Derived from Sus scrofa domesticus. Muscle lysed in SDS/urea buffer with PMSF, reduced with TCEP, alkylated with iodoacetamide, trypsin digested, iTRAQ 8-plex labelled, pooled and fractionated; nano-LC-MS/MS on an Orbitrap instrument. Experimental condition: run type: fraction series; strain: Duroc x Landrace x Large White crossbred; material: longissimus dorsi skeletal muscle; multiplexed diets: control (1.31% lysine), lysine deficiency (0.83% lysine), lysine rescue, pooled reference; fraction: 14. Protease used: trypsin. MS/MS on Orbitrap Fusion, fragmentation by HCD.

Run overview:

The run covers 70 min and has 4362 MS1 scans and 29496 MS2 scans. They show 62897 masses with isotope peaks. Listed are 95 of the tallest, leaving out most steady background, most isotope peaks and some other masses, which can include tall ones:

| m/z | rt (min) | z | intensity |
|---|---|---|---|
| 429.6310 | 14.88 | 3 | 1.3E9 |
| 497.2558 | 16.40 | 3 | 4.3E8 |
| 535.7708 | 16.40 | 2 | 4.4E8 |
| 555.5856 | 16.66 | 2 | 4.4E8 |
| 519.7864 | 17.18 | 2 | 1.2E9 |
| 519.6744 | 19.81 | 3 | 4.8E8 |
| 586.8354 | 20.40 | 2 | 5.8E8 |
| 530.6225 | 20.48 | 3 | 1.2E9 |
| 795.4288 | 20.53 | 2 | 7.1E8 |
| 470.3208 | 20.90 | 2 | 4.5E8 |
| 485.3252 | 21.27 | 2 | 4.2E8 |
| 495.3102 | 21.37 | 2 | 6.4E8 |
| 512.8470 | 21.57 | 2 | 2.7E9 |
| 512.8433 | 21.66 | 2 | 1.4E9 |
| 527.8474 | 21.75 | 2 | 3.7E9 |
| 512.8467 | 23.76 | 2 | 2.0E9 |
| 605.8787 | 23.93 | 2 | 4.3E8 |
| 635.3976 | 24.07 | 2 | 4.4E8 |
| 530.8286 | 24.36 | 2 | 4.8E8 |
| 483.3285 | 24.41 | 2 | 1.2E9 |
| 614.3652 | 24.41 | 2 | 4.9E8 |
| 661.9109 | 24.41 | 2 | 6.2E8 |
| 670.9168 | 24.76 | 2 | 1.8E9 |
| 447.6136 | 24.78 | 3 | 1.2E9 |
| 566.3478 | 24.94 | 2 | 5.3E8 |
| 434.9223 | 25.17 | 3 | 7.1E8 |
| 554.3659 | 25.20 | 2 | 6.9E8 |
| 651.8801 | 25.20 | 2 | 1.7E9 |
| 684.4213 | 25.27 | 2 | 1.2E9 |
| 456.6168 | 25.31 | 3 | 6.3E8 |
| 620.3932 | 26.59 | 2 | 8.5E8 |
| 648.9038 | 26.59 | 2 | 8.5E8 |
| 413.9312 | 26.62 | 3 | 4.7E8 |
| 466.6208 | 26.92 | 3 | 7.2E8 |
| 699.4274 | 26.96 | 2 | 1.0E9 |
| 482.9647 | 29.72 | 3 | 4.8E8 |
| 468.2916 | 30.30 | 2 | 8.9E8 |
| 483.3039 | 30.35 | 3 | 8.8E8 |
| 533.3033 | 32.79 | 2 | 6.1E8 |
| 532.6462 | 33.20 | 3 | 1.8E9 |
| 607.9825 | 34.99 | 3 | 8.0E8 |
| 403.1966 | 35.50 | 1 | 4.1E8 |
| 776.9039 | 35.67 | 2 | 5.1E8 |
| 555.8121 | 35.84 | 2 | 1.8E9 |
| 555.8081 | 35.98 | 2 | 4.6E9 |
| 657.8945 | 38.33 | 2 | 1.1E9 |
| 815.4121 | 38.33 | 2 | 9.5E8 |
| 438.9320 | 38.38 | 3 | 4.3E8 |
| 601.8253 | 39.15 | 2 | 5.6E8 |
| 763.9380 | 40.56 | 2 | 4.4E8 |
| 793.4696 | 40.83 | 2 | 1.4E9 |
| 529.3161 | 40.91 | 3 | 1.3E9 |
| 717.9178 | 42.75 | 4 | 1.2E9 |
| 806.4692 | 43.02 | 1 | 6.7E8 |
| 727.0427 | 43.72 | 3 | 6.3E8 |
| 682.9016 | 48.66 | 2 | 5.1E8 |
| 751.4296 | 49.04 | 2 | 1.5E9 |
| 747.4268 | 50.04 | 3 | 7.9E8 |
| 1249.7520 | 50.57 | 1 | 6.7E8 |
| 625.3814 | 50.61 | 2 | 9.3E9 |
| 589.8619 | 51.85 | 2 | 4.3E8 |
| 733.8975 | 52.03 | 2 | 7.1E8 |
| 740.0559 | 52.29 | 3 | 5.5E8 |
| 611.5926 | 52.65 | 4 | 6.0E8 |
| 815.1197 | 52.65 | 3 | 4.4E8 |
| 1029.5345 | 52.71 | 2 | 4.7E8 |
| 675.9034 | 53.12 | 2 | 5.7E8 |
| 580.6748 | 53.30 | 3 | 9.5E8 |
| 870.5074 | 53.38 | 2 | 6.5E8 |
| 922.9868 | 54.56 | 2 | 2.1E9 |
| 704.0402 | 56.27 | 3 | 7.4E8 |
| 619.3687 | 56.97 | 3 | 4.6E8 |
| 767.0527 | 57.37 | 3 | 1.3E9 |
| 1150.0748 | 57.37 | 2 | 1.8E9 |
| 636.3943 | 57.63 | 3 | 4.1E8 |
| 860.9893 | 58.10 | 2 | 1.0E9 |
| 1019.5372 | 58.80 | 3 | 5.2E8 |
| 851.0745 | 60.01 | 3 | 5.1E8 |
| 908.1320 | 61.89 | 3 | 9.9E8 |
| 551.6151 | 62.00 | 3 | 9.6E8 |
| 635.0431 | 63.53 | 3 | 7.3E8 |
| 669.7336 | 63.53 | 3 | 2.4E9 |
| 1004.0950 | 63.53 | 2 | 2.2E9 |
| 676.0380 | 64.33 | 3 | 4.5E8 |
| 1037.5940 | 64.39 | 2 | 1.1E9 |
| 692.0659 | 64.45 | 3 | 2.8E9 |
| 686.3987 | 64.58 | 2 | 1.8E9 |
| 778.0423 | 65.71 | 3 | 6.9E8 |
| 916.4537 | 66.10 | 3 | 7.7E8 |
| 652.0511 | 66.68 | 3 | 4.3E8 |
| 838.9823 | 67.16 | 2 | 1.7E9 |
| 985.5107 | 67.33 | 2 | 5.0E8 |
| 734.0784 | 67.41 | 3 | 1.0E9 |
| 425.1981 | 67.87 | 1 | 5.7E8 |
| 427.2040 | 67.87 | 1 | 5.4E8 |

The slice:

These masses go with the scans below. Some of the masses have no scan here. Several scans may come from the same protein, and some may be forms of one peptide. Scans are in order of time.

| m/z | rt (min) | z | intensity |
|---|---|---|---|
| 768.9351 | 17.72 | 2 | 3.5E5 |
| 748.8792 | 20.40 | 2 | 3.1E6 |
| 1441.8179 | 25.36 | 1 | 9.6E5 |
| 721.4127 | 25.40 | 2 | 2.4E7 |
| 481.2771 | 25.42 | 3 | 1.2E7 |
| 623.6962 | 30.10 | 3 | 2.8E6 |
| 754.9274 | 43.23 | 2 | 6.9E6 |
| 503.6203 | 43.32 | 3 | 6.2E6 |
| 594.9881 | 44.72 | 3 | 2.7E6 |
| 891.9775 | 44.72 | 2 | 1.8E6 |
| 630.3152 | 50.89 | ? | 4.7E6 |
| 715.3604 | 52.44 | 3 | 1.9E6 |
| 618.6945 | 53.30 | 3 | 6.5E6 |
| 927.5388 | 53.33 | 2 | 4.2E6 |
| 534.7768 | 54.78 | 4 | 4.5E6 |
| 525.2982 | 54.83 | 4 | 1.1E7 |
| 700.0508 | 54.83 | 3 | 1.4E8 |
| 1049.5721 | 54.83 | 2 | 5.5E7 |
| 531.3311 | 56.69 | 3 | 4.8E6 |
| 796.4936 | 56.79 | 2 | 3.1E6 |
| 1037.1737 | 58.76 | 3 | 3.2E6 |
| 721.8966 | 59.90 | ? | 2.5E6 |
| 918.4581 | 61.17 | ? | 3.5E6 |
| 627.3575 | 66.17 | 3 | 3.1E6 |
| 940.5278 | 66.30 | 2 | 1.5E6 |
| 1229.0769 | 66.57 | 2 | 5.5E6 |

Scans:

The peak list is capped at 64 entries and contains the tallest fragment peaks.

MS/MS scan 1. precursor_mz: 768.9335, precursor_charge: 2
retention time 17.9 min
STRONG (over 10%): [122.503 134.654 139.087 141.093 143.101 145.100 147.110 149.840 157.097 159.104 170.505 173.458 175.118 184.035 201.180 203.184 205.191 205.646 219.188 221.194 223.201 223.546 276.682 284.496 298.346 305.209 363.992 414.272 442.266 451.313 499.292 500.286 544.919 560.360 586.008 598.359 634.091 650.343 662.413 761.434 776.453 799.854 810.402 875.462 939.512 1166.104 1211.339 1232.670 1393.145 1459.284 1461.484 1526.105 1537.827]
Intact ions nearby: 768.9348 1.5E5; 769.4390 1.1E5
Explained peaks: 451.313 y1 +K(itraq8), 662.413 y3 +PN, 776.453 y4 +N, 939.512 y5 +Y, 442.266 b1 +(itraq8)-H, 499.292 b2 +G, 598.359 b3 +V, 761.434 b4 +Y, 875.462 b5 +N, 414.272 a1, 305.209 intact tag
ID: (itraq8)-HGVYNPNK(itraq8)
Conf.: secure, 99%

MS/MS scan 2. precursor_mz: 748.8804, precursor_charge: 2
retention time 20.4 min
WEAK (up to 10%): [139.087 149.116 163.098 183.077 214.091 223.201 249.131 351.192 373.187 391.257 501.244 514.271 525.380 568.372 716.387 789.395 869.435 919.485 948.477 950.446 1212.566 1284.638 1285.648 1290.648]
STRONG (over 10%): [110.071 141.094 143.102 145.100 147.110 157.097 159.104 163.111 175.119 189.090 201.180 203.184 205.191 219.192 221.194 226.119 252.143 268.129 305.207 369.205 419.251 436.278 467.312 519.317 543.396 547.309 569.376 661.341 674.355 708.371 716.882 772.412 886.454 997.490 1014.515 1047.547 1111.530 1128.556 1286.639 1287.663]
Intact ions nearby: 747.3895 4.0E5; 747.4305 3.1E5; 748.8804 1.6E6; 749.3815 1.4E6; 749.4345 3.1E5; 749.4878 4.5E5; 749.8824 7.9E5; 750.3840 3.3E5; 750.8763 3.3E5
Explained peaks: 175.119 y1 +R, 950.446 y7, 419.251 b1 +(itraq8)-N, 547.309 b2 +Q, 772.412 b4 +PQ, 919.485 b5 +F, 1047.547 b6 +Q, 514.271 y4-CH4SO, 789.395 y6-CH4SO, 391.257 a1, 519.317 a2, 716.882 parent-CH4SO²⁺
ID: (itraq8)-NQPQFQQM(ox)R
Conf.: secure, 99%

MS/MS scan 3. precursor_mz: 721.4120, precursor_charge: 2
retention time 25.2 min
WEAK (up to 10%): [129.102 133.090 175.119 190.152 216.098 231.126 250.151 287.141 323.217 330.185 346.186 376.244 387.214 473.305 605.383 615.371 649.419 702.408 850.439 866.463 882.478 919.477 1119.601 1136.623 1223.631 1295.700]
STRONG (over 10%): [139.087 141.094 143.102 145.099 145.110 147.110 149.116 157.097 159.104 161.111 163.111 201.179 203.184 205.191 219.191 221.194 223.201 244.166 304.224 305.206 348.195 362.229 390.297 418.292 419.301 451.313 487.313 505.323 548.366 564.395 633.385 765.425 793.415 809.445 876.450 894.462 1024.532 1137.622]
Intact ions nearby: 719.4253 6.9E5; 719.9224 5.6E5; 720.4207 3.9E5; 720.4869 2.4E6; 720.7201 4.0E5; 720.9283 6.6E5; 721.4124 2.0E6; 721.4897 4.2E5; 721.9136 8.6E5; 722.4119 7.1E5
Explained peaks: 451.313 y1 +K(itraq8), 548.366 y2 +P, 649.419 y3 +T, 809.445 y4 +C(cam), 1024.532 y6 +SQ, 418.292 b1 +(itraq8)-I, 505.323 b2 +S, 633.385 b3 +Q, 793.415 b4 +C(cam), 894.462 b5 +T, 919.477 y5-H2O, 487.313 b2-H2O, 615.371 b3-H2O, 876.450 b5-H2O, 390.297 a1, 605.383 a3, 866.463 a5
ID: (itraq8)-ISQC(cam)TPK(itraq8)
Conf.: secure, 99%

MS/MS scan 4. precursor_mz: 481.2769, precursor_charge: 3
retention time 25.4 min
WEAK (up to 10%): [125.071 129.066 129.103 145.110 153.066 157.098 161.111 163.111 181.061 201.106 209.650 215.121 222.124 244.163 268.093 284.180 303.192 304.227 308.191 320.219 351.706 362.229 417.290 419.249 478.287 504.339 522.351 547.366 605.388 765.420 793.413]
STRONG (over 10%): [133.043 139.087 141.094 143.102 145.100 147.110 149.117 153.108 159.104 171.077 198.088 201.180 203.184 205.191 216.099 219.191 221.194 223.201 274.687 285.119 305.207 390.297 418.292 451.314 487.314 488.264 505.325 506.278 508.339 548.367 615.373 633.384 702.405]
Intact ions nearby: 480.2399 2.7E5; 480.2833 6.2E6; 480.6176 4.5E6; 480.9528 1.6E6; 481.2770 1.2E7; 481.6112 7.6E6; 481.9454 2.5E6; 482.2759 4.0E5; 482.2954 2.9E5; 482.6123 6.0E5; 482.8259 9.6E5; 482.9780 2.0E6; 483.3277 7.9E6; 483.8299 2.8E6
The same neutral mass as scan 3, at another charge and at about the same time. The peaks in common include scan 3's b1, b2, b3, b4, y1 and y2.
Explained peaks: 451.314 y1 +K(itraq8), 548.367 y2 +P, 274.687 y2²⁺, 418.292 b1 +(itraq8)-I, 505.325 b2 +S, 633.384 b3 +Q, 793.413 b4 +C(cam), 487.314 b2-H2O, 615.373 b3-H2O, 390.297 a1, 605.388 a3, 765.420 a4, 133.043 imm. C(cam)
ID: (itraq8)-ISQC(cam)TPK(itraq8)
Conf.: secure, 99%

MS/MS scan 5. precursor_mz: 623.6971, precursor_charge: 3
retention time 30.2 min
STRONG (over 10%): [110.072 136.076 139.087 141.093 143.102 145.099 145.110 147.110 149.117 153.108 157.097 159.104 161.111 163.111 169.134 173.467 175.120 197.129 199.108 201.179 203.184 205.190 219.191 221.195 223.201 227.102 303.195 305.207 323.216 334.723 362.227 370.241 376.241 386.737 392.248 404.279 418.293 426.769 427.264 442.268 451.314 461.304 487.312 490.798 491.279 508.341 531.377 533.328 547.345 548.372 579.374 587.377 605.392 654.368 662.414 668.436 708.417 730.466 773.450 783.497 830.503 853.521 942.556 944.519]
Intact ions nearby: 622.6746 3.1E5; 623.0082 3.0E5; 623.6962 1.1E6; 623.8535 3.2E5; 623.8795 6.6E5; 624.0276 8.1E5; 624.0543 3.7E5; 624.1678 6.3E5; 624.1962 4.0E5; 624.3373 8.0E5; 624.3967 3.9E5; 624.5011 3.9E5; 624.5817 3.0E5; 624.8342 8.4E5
Explained peaks: 451.314 y1 +K(itraq8), 508.341 y2 +G, 605.392 y3 +P, 303.195 y3²⁺, 662.414 y4 +G, 418.293 b1 +(itraq8)-I, 531.377 b2 +L, 668.436 b3 +H, 334.723 b3²⁺, 370.241 b4²⁺ +A, 853.521 b5 +N, 427.264 b5²⁺, 587.377 y3-H2O, 773.450 y5-NH3, 110.072 imm. H
ID: (itraq8)-ILHANPEQGPGK(itraq8)
Conf.: secure, 99%

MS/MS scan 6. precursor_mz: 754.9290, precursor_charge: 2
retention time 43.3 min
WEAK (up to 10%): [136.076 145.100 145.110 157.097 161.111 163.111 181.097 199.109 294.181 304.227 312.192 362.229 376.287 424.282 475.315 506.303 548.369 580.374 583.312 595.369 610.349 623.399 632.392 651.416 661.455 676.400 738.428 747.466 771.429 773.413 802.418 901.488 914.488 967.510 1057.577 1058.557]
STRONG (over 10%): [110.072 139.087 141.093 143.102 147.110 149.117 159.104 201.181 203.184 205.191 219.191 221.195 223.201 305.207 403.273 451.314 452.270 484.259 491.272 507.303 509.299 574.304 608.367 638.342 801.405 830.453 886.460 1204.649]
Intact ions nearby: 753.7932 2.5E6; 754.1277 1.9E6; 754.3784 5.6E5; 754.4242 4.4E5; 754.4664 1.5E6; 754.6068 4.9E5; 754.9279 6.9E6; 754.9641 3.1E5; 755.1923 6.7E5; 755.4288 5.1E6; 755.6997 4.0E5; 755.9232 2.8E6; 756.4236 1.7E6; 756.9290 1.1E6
Explained peaks: 451.314 y1 +K(itraq8), 595.369 y3 +GS, 362.229 b1 +(itraq8)-G, 491.272 b2 +E, 638.342 b3 +F, 801.405 b4 +Y, 914.488 b5 +I, 1058.557 b7 +GS, 610.349 a3, 773.413 a4, 136.076 imm. Y
ID: (itraq8)-GEFYIGSK(itraq8)
Conf.: probable, 90%

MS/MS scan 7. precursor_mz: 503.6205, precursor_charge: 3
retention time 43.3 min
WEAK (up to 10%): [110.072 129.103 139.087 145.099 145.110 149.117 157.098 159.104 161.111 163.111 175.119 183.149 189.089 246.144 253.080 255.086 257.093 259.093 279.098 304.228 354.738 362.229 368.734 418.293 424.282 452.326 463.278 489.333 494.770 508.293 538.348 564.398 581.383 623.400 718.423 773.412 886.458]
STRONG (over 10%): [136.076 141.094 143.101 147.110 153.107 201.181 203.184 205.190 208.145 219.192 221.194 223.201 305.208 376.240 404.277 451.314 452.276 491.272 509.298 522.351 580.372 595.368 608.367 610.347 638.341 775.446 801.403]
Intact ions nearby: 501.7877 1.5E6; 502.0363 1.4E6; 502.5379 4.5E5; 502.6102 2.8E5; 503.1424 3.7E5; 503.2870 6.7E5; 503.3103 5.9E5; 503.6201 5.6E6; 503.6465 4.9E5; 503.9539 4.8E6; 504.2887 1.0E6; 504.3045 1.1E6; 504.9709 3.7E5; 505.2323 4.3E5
Same neutral mass as scan 6, at another charge and at about the same time. Recurring here: scan 6's b1, b2, b3, b4, y1 and y3.
Explained peaks: 451.314 y1 +K(itraq8), 538.348 y2 +S, 595.368 y3 +G, 362.229 b1 +(itraq8)-G, 491.272 b2 +E, 638.341 b3 +F, 801.403 b4 +Y, 463.278 a2, 610.347 a3, 773.412 a4, 136.076 imm. Y
ID: (itraq8)-GEFYIGSK(itraq8)
Conf.: secure, 99%

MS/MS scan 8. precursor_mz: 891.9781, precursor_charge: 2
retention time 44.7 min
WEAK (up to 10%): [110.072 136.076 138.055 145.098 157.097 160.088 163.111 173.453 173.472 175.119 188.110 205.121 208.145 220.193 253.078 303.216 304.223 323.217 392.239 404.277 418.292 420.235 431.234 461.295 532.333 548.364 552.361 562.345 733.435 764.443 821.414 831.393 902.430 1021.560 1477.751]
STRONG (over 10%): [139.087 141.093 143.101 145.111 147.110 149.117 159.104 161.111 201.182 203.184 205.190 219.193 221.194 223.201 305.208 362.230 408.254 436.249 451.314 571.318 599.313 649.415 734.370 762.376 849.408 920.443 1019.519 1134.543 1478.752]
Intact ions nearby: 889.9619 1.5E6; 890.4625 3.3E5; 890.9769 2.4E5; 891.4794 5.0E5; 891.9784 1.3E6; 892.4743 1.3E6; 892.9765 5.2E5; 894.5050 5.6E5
Explained peaks: 451.314 y1 +K(itraq8), 552.361 y2 +T, 649.415 y3 +P, 764.443 y4 +D, 436.249 b1 +(itraq8)-M, 599.313 b2 +Y, 762.376 b3 +Y, 849.408 b4 +S, 920.443 b5 +A, 1019.519 b6 +V, 1134.543 b7 +D, 831.393 b4-H2O, 902.430 b5-H2O, 408.254 a1, 571.318 a2, 821.414 a4, 136.076 imm. Y
ID: (itraq8)-MYYSAVDPTK(itraq8)
Conf.: secure, 99%

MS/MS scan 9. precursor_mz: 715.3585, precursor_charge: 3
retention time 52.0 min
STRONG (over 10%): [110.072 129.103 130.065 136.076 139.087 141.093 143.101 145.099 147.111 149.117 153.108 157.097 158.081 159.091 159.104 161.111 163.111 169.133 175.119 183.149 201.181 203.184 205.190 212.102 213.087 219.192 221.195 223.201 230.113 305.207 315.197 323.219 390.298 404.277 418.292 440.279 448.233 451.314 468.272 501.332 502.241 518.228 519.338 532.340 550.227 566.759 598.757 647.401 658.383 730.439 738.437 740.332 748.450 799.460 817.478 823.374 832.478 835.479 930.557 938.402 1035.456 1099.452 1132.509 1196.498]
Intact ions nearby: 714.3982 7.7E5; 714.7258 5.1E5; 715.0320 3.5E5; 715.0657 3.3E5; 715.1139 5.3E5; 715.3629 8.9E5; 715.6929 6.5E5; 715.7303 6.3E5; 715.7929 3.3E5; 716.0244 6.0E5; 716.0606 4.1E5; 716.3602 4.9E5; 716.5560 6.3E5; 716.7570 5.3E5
Explained peaks: 175.119 y1 +R, 448.233 y3 +C(cam)L, 740.332 y5 +YE, 1099.452 y8 +PDM(ox), 550.227 y8²⁺, 1196.498 y9 +P, 598.757 y9²⁺, 418.292 b1 +(itraq8)-I, 519.338 b2 +T, 647.401 b3 +Q, 748.450 b4 +T, 835.479 b5 +S, 823.374 y6-CH4SO, 938.402 y7-CH4SO, 1035.456 y8-CH4SO, 518.228 y8-CH4SO²⁺, 1132.509 y9-CH4SO, 566.759 y9-CH4SO²⁺, 501.332 b2-H2O, 730.439 b4-H2O, 817.478 b5-H2O, 930.557 b6-H2O, 390.298 a1, 136.076 imm. Y
ID: (itraq8)-ITQTSLPPDM(ox)YEC(cam)LR
Conf.: secure, 99%

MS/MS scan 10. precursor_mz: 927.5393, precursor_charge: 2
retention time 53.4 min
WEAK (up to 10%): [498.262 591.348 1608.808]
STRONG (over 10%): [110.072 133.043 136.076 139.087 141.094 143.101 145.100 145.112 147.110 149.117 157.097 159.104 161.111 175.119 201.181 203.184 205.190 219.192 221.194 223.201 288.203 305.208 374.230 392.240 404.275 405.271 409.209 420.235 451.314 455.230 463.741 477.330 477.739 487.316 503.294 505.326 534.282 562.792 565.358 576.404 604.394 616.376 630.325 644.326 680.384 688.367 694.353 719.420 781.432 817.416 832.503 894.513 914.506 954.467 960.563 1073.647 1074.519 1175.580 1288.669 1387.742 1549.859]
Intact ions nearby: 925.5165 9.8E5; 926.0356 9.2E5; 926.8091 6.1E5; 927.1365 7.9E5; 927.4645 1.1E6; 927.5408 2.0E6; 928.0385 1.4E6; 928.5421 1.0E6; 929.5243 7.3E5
Explained peaks: 451.314 y1 +K(itraq8), 565.358 y2 +N, 680.384 y3 +N(deam), 781.432 y4 +T, 894.513 y5 +L, 392.240 b1 +(itraq8)-S, 505.326 b2 +L, 604.394 b3 +V, 719.420 b4 +D, 832.503 b5 +L, 960.563 b6 +Q, 1073.647 b7 +L, 487.316 b2-H2O, 477.330 a2, 576.404 a3
ID: (itraq8)-SLVDLQLTN(deam)NK(itraq8)
Conf.: secure, 98%

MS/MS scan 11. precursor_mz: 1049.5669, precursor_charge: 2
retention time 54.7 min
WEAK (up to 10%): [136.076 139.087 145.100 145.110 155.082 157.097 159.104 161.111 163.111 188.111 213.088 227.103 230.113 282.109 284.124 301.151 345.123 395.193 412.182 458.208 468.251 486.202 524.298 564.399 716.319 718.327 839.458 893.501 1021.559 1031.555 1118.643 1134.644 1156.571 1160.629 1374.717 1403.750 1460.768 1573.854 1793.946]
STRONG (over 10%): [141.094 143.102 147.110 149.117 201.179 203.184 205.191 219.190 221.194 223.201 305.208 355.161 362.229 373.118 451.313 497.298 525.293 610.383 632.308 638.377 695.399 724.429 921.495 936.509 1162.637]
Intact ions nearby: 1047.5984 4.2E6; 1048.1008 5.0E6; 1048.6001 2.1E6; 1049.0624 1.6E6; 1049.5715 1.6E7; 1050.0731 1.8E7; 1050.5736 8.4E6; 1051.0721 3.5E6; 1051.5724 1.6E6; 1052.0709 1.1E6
Explained peaks: 451.313 y1 +K(itraq8), 564.399 y2 +L, 724.429 y3 +C(cam), 839.458 y4 +D, 936.509 y5 +P, 1403.750 y9, 1460.768 y10 +G, 1573.854 y11 +L, 362.229 b1 +(itraq8)-G, 525.293 b2 +Y, 638.377 b3 +L, 695.399 b4 +G, 921.495 b6 +PE, 1162.637 b8 +QL, 1374.717 b10 +PD, 1160.629 y7-NH3, 1031.555 b7-H2O, 497.298 a2, 610.383 a3, 893.501 a6, 1134.644 a8, 155.082 internal GP, 213.088 internal PD, 227.103 internal PE, 284.124 internal GPE, 355.161 internal PEQ, 373.118 internal PDC(cam), 412.182 internal GPEQ, 486.202 internal LPDC(cam), 136.076 imm. Y
ID: (itraq8)-GYLGPEQLPDC(cam)LK(itraq8)
Conf.: secure, 99%

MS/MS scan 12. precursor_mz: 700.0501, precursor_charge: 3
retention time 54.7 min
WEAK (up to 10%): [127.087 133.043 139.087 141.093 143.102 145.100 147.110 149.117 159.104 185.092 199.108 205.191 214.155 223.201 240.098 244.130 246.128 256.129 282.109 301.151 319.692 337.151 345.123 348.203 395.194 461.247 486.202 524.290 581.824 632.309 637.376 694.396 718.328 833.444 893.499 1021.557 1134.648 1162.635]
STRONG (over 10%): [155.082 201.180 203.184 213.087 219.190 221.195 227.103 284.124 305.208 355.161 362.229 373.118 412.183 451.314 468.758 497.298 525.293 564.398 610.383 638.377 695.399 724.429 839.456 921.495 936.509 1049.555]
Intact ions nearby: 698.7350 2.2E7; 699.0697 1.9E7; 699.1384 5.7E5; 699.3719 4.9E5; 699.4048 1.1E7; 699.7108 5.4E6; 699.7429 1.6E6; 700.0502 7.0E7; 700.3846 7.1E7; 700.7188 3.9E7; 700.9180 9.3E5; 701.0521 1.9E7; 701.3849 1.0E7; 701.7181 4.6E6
The same neutral mass as scan 11, in a different charge state and at about the same time. Recurring here: that scan's b4, b6, b8, y1, y2, y3, y4 and y5.
Explained peaks: 451.314 y1 +K(itraq8), 564.398 y2 +L, 724.429 y3 +C(cam), 839.456 y4 +D, 936.509 y5 +P, 468.758 y5²⁺, 362.229 b1 +(itraq8)-G, 525.293 b2 +Y, 638.377 b3 +L, 695.399 b4 +G, 921.495 b6 +PE, 1049.555 b7 +Q, 1162.635 b8 +L, 497.298 a2, 610.383 a3, 893.499 a6, 1021.557 a7, 1134.648 a8, 127.087 internal GP-CO, 155.082 internal GP, 185.092 internal PD-CO, 199.108 internal PE-CO, 213.087 internal PD, 227.103 internal PE, 284.124 internal GPE, 337.151 internal PEQ-H2O, 355.161 internal PEQ, 373.118 internal PDC(cam), 412.183 internal GPEQ, 486.202 internal LPDC(cam), 133.043 imm. C(cam)
ID: (itraq8)-GYLGPEQLPDC(cam)LK(itraq8)
Conf.: secure, 99%

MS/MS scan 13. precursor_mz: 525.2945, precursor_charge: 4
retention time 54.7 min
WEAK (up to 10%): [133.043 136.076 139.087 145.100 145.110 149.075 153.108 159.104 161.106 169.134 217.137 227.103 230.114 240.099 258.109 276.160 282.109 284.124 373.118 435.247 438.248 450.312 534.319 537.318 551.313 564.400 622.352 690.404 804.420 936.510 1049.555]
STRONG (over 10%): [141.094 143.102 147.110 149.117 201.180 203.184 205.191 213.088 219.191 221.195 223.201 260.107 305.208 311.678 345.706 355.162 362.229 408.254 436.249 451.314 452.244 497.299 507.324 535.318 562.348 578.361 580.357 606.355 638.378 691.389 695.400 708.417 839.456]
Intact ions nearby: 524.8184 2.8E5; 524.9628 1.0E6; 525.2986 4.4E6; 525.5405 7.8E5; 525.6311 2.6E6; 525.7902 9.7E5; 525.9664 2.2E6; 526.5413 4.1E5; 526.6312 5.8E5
The same neutral mass as scan 12, at another charge and at about the same time. Shared peaks include that scan's b1, b3, b4, b7, y1, y2, y4 and y5.
Explained peaks: 451.314 y1 +K(itraq8), 564.400 y2 +L, 839.456 y4 +DC(cam), 936.510 y5 +P, 362.229 b1 +(itraq8)-G, 638.378 b3 +YL, 695.400 b4 +G, 1049.555 b7 +PEQ, 497.299 a2, 284.124 internal GPE, 355.162 internal PEQ, 373.118 internal PDC(cam), 133.043 imm. C(cam), 136.076 imm. Y
ID: (itraq8)-GYLGPEQLPDC(cam)LK(itraq8)
Conf.: probable, 90%

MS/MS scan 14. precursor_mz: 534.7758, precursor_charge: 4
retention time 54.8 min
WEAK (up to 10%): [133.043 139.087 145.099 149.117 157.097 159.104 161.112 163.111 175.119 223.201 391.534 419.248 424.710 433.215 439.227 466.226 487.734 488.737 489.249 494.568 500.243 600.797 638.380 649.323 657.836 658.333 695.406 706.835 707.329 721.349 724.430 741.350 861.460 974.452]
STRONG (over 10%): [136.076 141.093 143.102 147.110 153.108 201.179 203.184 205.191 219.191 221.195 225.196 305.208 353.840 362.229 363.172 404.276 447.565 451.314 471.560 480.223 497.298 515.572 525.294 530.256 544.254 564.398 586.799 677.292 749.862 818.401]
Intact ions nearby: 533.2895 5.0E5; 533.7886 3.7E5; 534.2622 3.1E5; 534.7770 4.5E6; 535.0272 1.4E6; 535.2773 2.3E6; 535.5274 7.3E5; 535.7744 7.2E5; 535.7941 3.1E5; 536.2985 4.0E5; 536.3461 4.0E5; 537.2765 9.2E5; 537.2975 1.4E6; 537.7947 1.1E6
Explained peaks: nothing assigned
ID: unassigned

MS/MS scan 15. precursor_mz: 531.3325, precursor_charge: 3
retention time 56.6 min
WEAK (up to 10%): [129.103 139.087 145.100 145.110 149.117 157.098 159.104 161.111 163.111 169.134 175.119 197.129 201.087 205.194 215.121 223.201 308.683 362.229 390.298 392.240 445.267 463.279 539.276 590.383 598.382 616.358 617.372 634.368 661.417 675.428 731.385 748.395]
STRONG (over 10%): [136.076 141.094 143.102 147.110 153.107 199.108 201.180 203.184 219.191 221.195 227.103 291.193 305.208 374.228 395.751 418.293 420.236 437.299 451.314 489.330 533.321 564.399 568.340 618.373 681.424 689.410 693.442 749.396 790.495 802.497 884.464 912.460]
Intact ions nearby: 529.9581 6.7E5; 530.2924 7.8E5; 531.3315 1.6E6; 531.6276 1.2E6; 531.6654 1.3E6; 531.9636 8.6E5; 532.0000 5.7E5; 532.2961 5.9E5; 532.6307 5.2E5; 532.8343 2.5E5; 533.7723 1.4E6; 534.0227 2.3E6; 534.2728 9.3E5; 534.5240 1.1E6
Explained peaks: 451.314 y1 +K(itraq8), 564.399 y2 +L, 693.442 y3 +E, 790.495 y4 +P, 395.751 y4²⁺, 418.293 b1 +(itraq8)-I, 489.330 b2 +A, 618.373 b3 +E, 689.410 b4 +A, 802.497 b5 +I, 675.428 y3-H2O, 390.298 a1, 590.383 a3, 661.417 a4
ID: (itraq8)-IAEAIPELK(itraq8)
Conf.: secure, 99%

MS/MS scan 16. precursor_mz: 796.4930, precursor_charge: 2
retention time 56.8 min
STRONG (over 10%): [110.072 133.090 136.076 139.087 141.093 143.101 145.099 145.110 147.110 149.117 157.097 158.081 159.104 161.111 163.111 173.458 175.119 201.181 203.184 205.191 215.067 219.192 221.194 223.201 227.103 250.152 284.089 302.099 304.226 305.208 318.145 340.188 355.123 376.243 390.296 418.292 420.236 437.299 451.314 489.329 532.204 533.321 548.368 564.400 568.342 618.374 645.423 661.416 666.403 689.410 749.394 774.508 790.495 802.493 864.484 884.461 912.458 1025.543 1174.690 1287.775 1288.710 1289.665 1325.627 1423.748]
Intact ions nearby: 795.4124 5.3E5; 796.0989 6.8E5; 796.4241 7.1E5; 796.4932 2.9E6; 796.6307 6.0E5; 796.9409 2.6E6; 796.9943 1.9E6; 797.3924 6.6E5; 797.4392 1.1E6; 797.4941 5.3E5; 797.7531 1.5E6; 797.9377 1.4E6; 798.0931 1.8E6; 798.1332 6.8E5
The same neutral mass as scan 15, in a different charge state and at about the same time. The peaks in common include scan 15's b1, b2, b3, b4, b5, y1, y2 and y4.
Explained peaks: 451.314 y1 +K(itraq8), 564.400 y2 +L, 790.495 y4 +PE, 1174.690 y8, 418.292 b1 +(itraq8)-I, 489.329 b2 +A, 618.374 b3 +E, 689.410 b4 +A, 802.493 b5 +I, 390.296 a1, 661.416 a4
ID: (itraq8)-IAEAIPELK(itraq8)
Conf.: secure, 99%

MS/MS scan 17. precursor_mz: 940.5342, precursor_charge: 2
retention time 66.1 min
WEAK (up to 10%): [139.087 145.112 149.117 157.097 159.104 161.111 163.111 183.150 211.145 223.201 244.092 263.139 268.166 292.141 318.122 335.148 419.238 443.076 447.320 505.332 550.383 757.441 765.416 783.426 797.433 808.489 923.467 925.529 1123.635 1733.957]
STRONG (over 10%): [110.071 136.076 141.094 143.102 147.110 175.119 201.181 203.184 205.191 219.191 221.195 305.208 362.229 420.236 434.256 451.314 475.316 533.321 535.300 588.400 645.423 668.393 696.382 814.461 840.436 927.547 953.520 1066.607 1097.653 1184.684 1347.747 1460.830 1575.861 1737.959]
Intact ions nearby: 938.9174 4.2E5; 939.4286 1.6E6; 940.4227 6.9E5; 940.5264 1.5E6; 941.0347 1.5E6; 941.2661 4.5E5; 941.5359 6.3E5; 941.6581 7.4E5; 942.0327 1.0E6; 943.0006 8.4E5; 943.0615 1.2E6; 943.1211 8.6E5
Explained peaks: 175.119 y1 +R, 335.148 y2 +C(cam), 757.441 y6, 814.461 y7 +G, 927.547 y8 +I, 1097.653 y10 +GL, 1184.684 y11 +S, 1347.747 y12 +Y, 1460.830 y13 +L, 420.236 b1 +(itraq8)-D, 533.321 b2 +L, 696.382 b3 +Y, 783.426 b4 +S, 840.436 b5 +G, 953.520 b6 +L, 1066.607 b7 +I, 1123.635 b8 +G, 318.122 y2-NH3, 797.433 y7-NH3, 765.416 b4-H2O, 505.332 a2, 668.393 a3, 925.529 a6, 183.150 internal PL-CO, 211.145 internal PL, 268.166 internal IGP, 136.076 imm. Y
ID: (itraq8)-DLYSGLIGPLIVC(cam)R
Conf.: secure, 99%

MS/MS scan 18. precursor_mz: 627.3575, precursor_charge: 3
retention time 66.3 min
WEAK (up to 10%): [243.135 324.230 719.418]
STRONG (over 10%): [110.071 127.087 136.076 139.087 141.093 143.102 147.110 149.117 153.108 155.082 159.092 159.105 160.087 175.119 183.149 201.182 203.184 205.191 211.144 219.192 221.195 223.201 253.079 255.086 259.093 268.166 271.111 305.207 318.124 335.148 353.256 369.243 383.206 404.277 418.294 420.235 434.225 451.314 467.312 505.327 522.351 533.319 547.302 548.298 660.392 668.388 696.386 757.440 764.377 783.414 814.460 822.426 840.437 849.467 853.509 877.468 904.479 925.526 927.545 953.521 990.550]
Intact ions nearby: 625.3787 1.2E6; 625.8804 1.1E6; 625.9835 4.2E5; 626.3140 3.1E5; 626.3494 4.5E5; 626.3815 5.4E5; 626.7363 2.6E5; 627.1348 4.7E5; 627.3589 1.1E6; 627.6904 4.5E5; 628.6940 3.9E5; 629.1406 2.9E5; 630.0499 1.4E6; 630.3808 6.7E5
The same neutral mass as scan 17, in a different charge state and at about the same time. Shared peaks include that scan's b4, b5, b6, y1, y2, y6, y7 and y8.
Explained peaks: 175.119 y1 +R, 335.148 y2 +C(cam), 434.225 y3 +V, 547.302 y4 +I, 660.392 y5 +L, 757.440 y6 +P, 814.460 y7 +G, 927.545 y8 +I, 420.235 b1 +(itraq8)-D, 533.319 b2 +L, 696.386 b3 +Y, 783.414 b4 +S, 840.437 b5 +G, 953.521 b6 +L, 318.124 y2-NH3, 822.426 b5-H2O, 505.327 a2, 668.388 a3, 925.526 a6, 127.087 internal GP-CO, 155.082 internal GP, 183.149 internal PL-CO, 211.144 internal PL, 268.166 internal IGP, 324.230 internal PLI, 136.076 imm. Y
ID: (itraq8)-DLYSGLIGPLIVC(cam)R
Conf.: secure, 99%

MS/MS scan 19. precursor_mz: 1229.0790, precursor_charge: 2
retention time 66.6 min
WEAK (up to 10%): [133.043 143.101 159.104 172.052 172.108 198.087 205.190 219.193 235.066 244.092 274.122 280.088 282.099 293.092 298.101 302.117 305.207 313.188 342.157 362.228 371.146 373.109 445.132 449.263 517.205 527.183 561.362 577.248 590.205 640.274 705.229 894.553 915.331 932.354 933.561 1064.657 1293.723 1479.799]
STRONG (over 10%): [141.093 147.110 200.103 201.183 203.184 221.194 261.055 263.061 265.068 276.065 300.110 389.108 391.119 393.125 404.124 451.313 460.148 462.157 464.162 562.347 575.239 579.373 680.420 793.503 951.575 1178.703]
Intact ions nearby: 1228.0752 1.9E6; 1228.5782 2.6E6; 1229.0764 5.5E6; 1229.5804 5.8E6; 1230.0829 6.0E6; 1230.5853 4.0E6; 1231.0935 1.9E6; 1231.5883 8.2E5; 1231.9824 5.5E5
Explained peaks: nothing assigned
ID: none found

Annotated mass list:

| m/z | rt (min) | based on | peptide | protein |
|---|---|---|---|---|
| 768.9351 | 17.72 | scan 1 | (itraq8)-HGVYNPNK(itraq8) | MDH2 |
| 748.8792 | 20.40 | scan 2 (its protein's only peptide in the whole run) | (itraq8)-NQPQFQQM(ox)R | RAD23B (rests on one peptide) |
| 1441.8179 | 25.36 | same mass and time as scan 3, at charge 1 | (itraq8)-ISQC(cam)TPK(itraq8) | MDH2 |
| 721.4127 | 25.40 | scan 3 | (itraq8)-ISQC(cam)TPK(itraq8) | MDH2 |
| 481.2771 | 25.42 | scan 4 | (itraq8)-ISQC(cam)TPK(itraq8) | MDH2 |
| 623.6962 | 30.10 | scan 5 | (itraq8)-ILHANPEQGPGK(itraq8) | Ceruloplasmin (I3VKE6) |
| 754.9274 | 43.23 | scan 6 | (itraq8)-GEFYIGSK(itraq8) | Ceruloplasmin (I3VKE6) |
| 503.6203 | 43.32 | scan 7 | (itraq8)-GEFYIGSK(itraq8) | Ceruloplasmin (I3VKE6) |
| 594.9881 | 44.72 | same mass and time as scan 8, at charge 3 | (itraq8)-MYYSAVDPTK(itraq8) | Ceruloplasmin (I3VKE6) |
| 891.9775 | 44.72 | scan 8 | (itraq8)-MYYSAVDPTK(itraq8) | Ceruloplasmin (I3VKE6) |
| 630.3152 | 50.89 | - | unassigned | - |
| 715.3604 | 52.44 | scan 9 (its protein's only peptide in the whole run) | (itraq8)-ITQTSLPPDM(ox)YEC(cam)LR | LUM (rests on one peptide) |
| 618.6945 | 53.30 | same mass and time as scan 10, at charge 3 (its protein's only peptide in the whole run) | (itraq8)-SLVDLQLTN(deam)NK(itraq8) | LUM (rests on one peptide) |
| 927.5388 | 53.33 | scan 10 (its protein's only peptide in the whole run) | (itraq8)-SLVDLQLTN(deam)NK(itraq8) | LUM (rests on one peptide) |
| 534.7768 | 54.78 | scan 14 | unassigned | - |
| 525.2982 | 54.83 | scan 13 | (itraq8)-GYLGPEQLPDC(cam)LK(itraq8) | MDH2 |
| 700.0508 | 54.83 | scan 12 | (itraq8)-GYLGPEQLPDC(cam)LK(itraq8) | MDH2 |
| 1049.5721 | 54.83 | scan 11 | (itraq8)-GYLGPEQLPDC(cam)LK(itraq8) | MDH2 |
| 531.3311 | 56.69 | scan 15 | (itraq8)-IAEAIPELK(itraq8) | MDH2 |
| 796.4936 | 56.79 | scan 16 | (itraq8)-IAEAIPELK(itraq8) | MDH2 |
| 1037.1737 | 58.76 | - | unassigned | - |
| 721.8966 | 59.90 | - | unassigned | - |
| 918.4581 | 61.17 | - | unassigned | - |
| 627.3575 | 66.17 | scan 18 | (itraq8)-DLYSGLIGPLIVC(cam)R | Ceruloplasmin (I3VKE6) |
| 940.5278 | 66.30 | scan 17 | (itraq8)-DLYSGLIGPLIVC(cam)R | Ceruloplasmin (I3VKE6) |
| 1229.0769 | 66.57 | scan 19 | unassigned | - |

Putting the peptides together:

- Scans 1, 3, 4, 11, 12, 13, 15 and 16: 4 peptides of Malate dehydrogenase, mitochondrial (MDH2, P00346). These scans cover residues 79-91, 158-165, 209-215 and 316-324 of its 338 residues.
- Scans 5, 6, 7, 8, 17 and 18: 4 peptides of Ceruloplasmin (I3VKE6). These scans cover residues 158-169, 538-547, 771-778 and 888-901 of its 1100 residues.
- Scans 9 and 10: 2 peptides of Lumican (LUM, A0A8D1H059). These scans cover residues 150-160 and 328-342 of its 350 residues.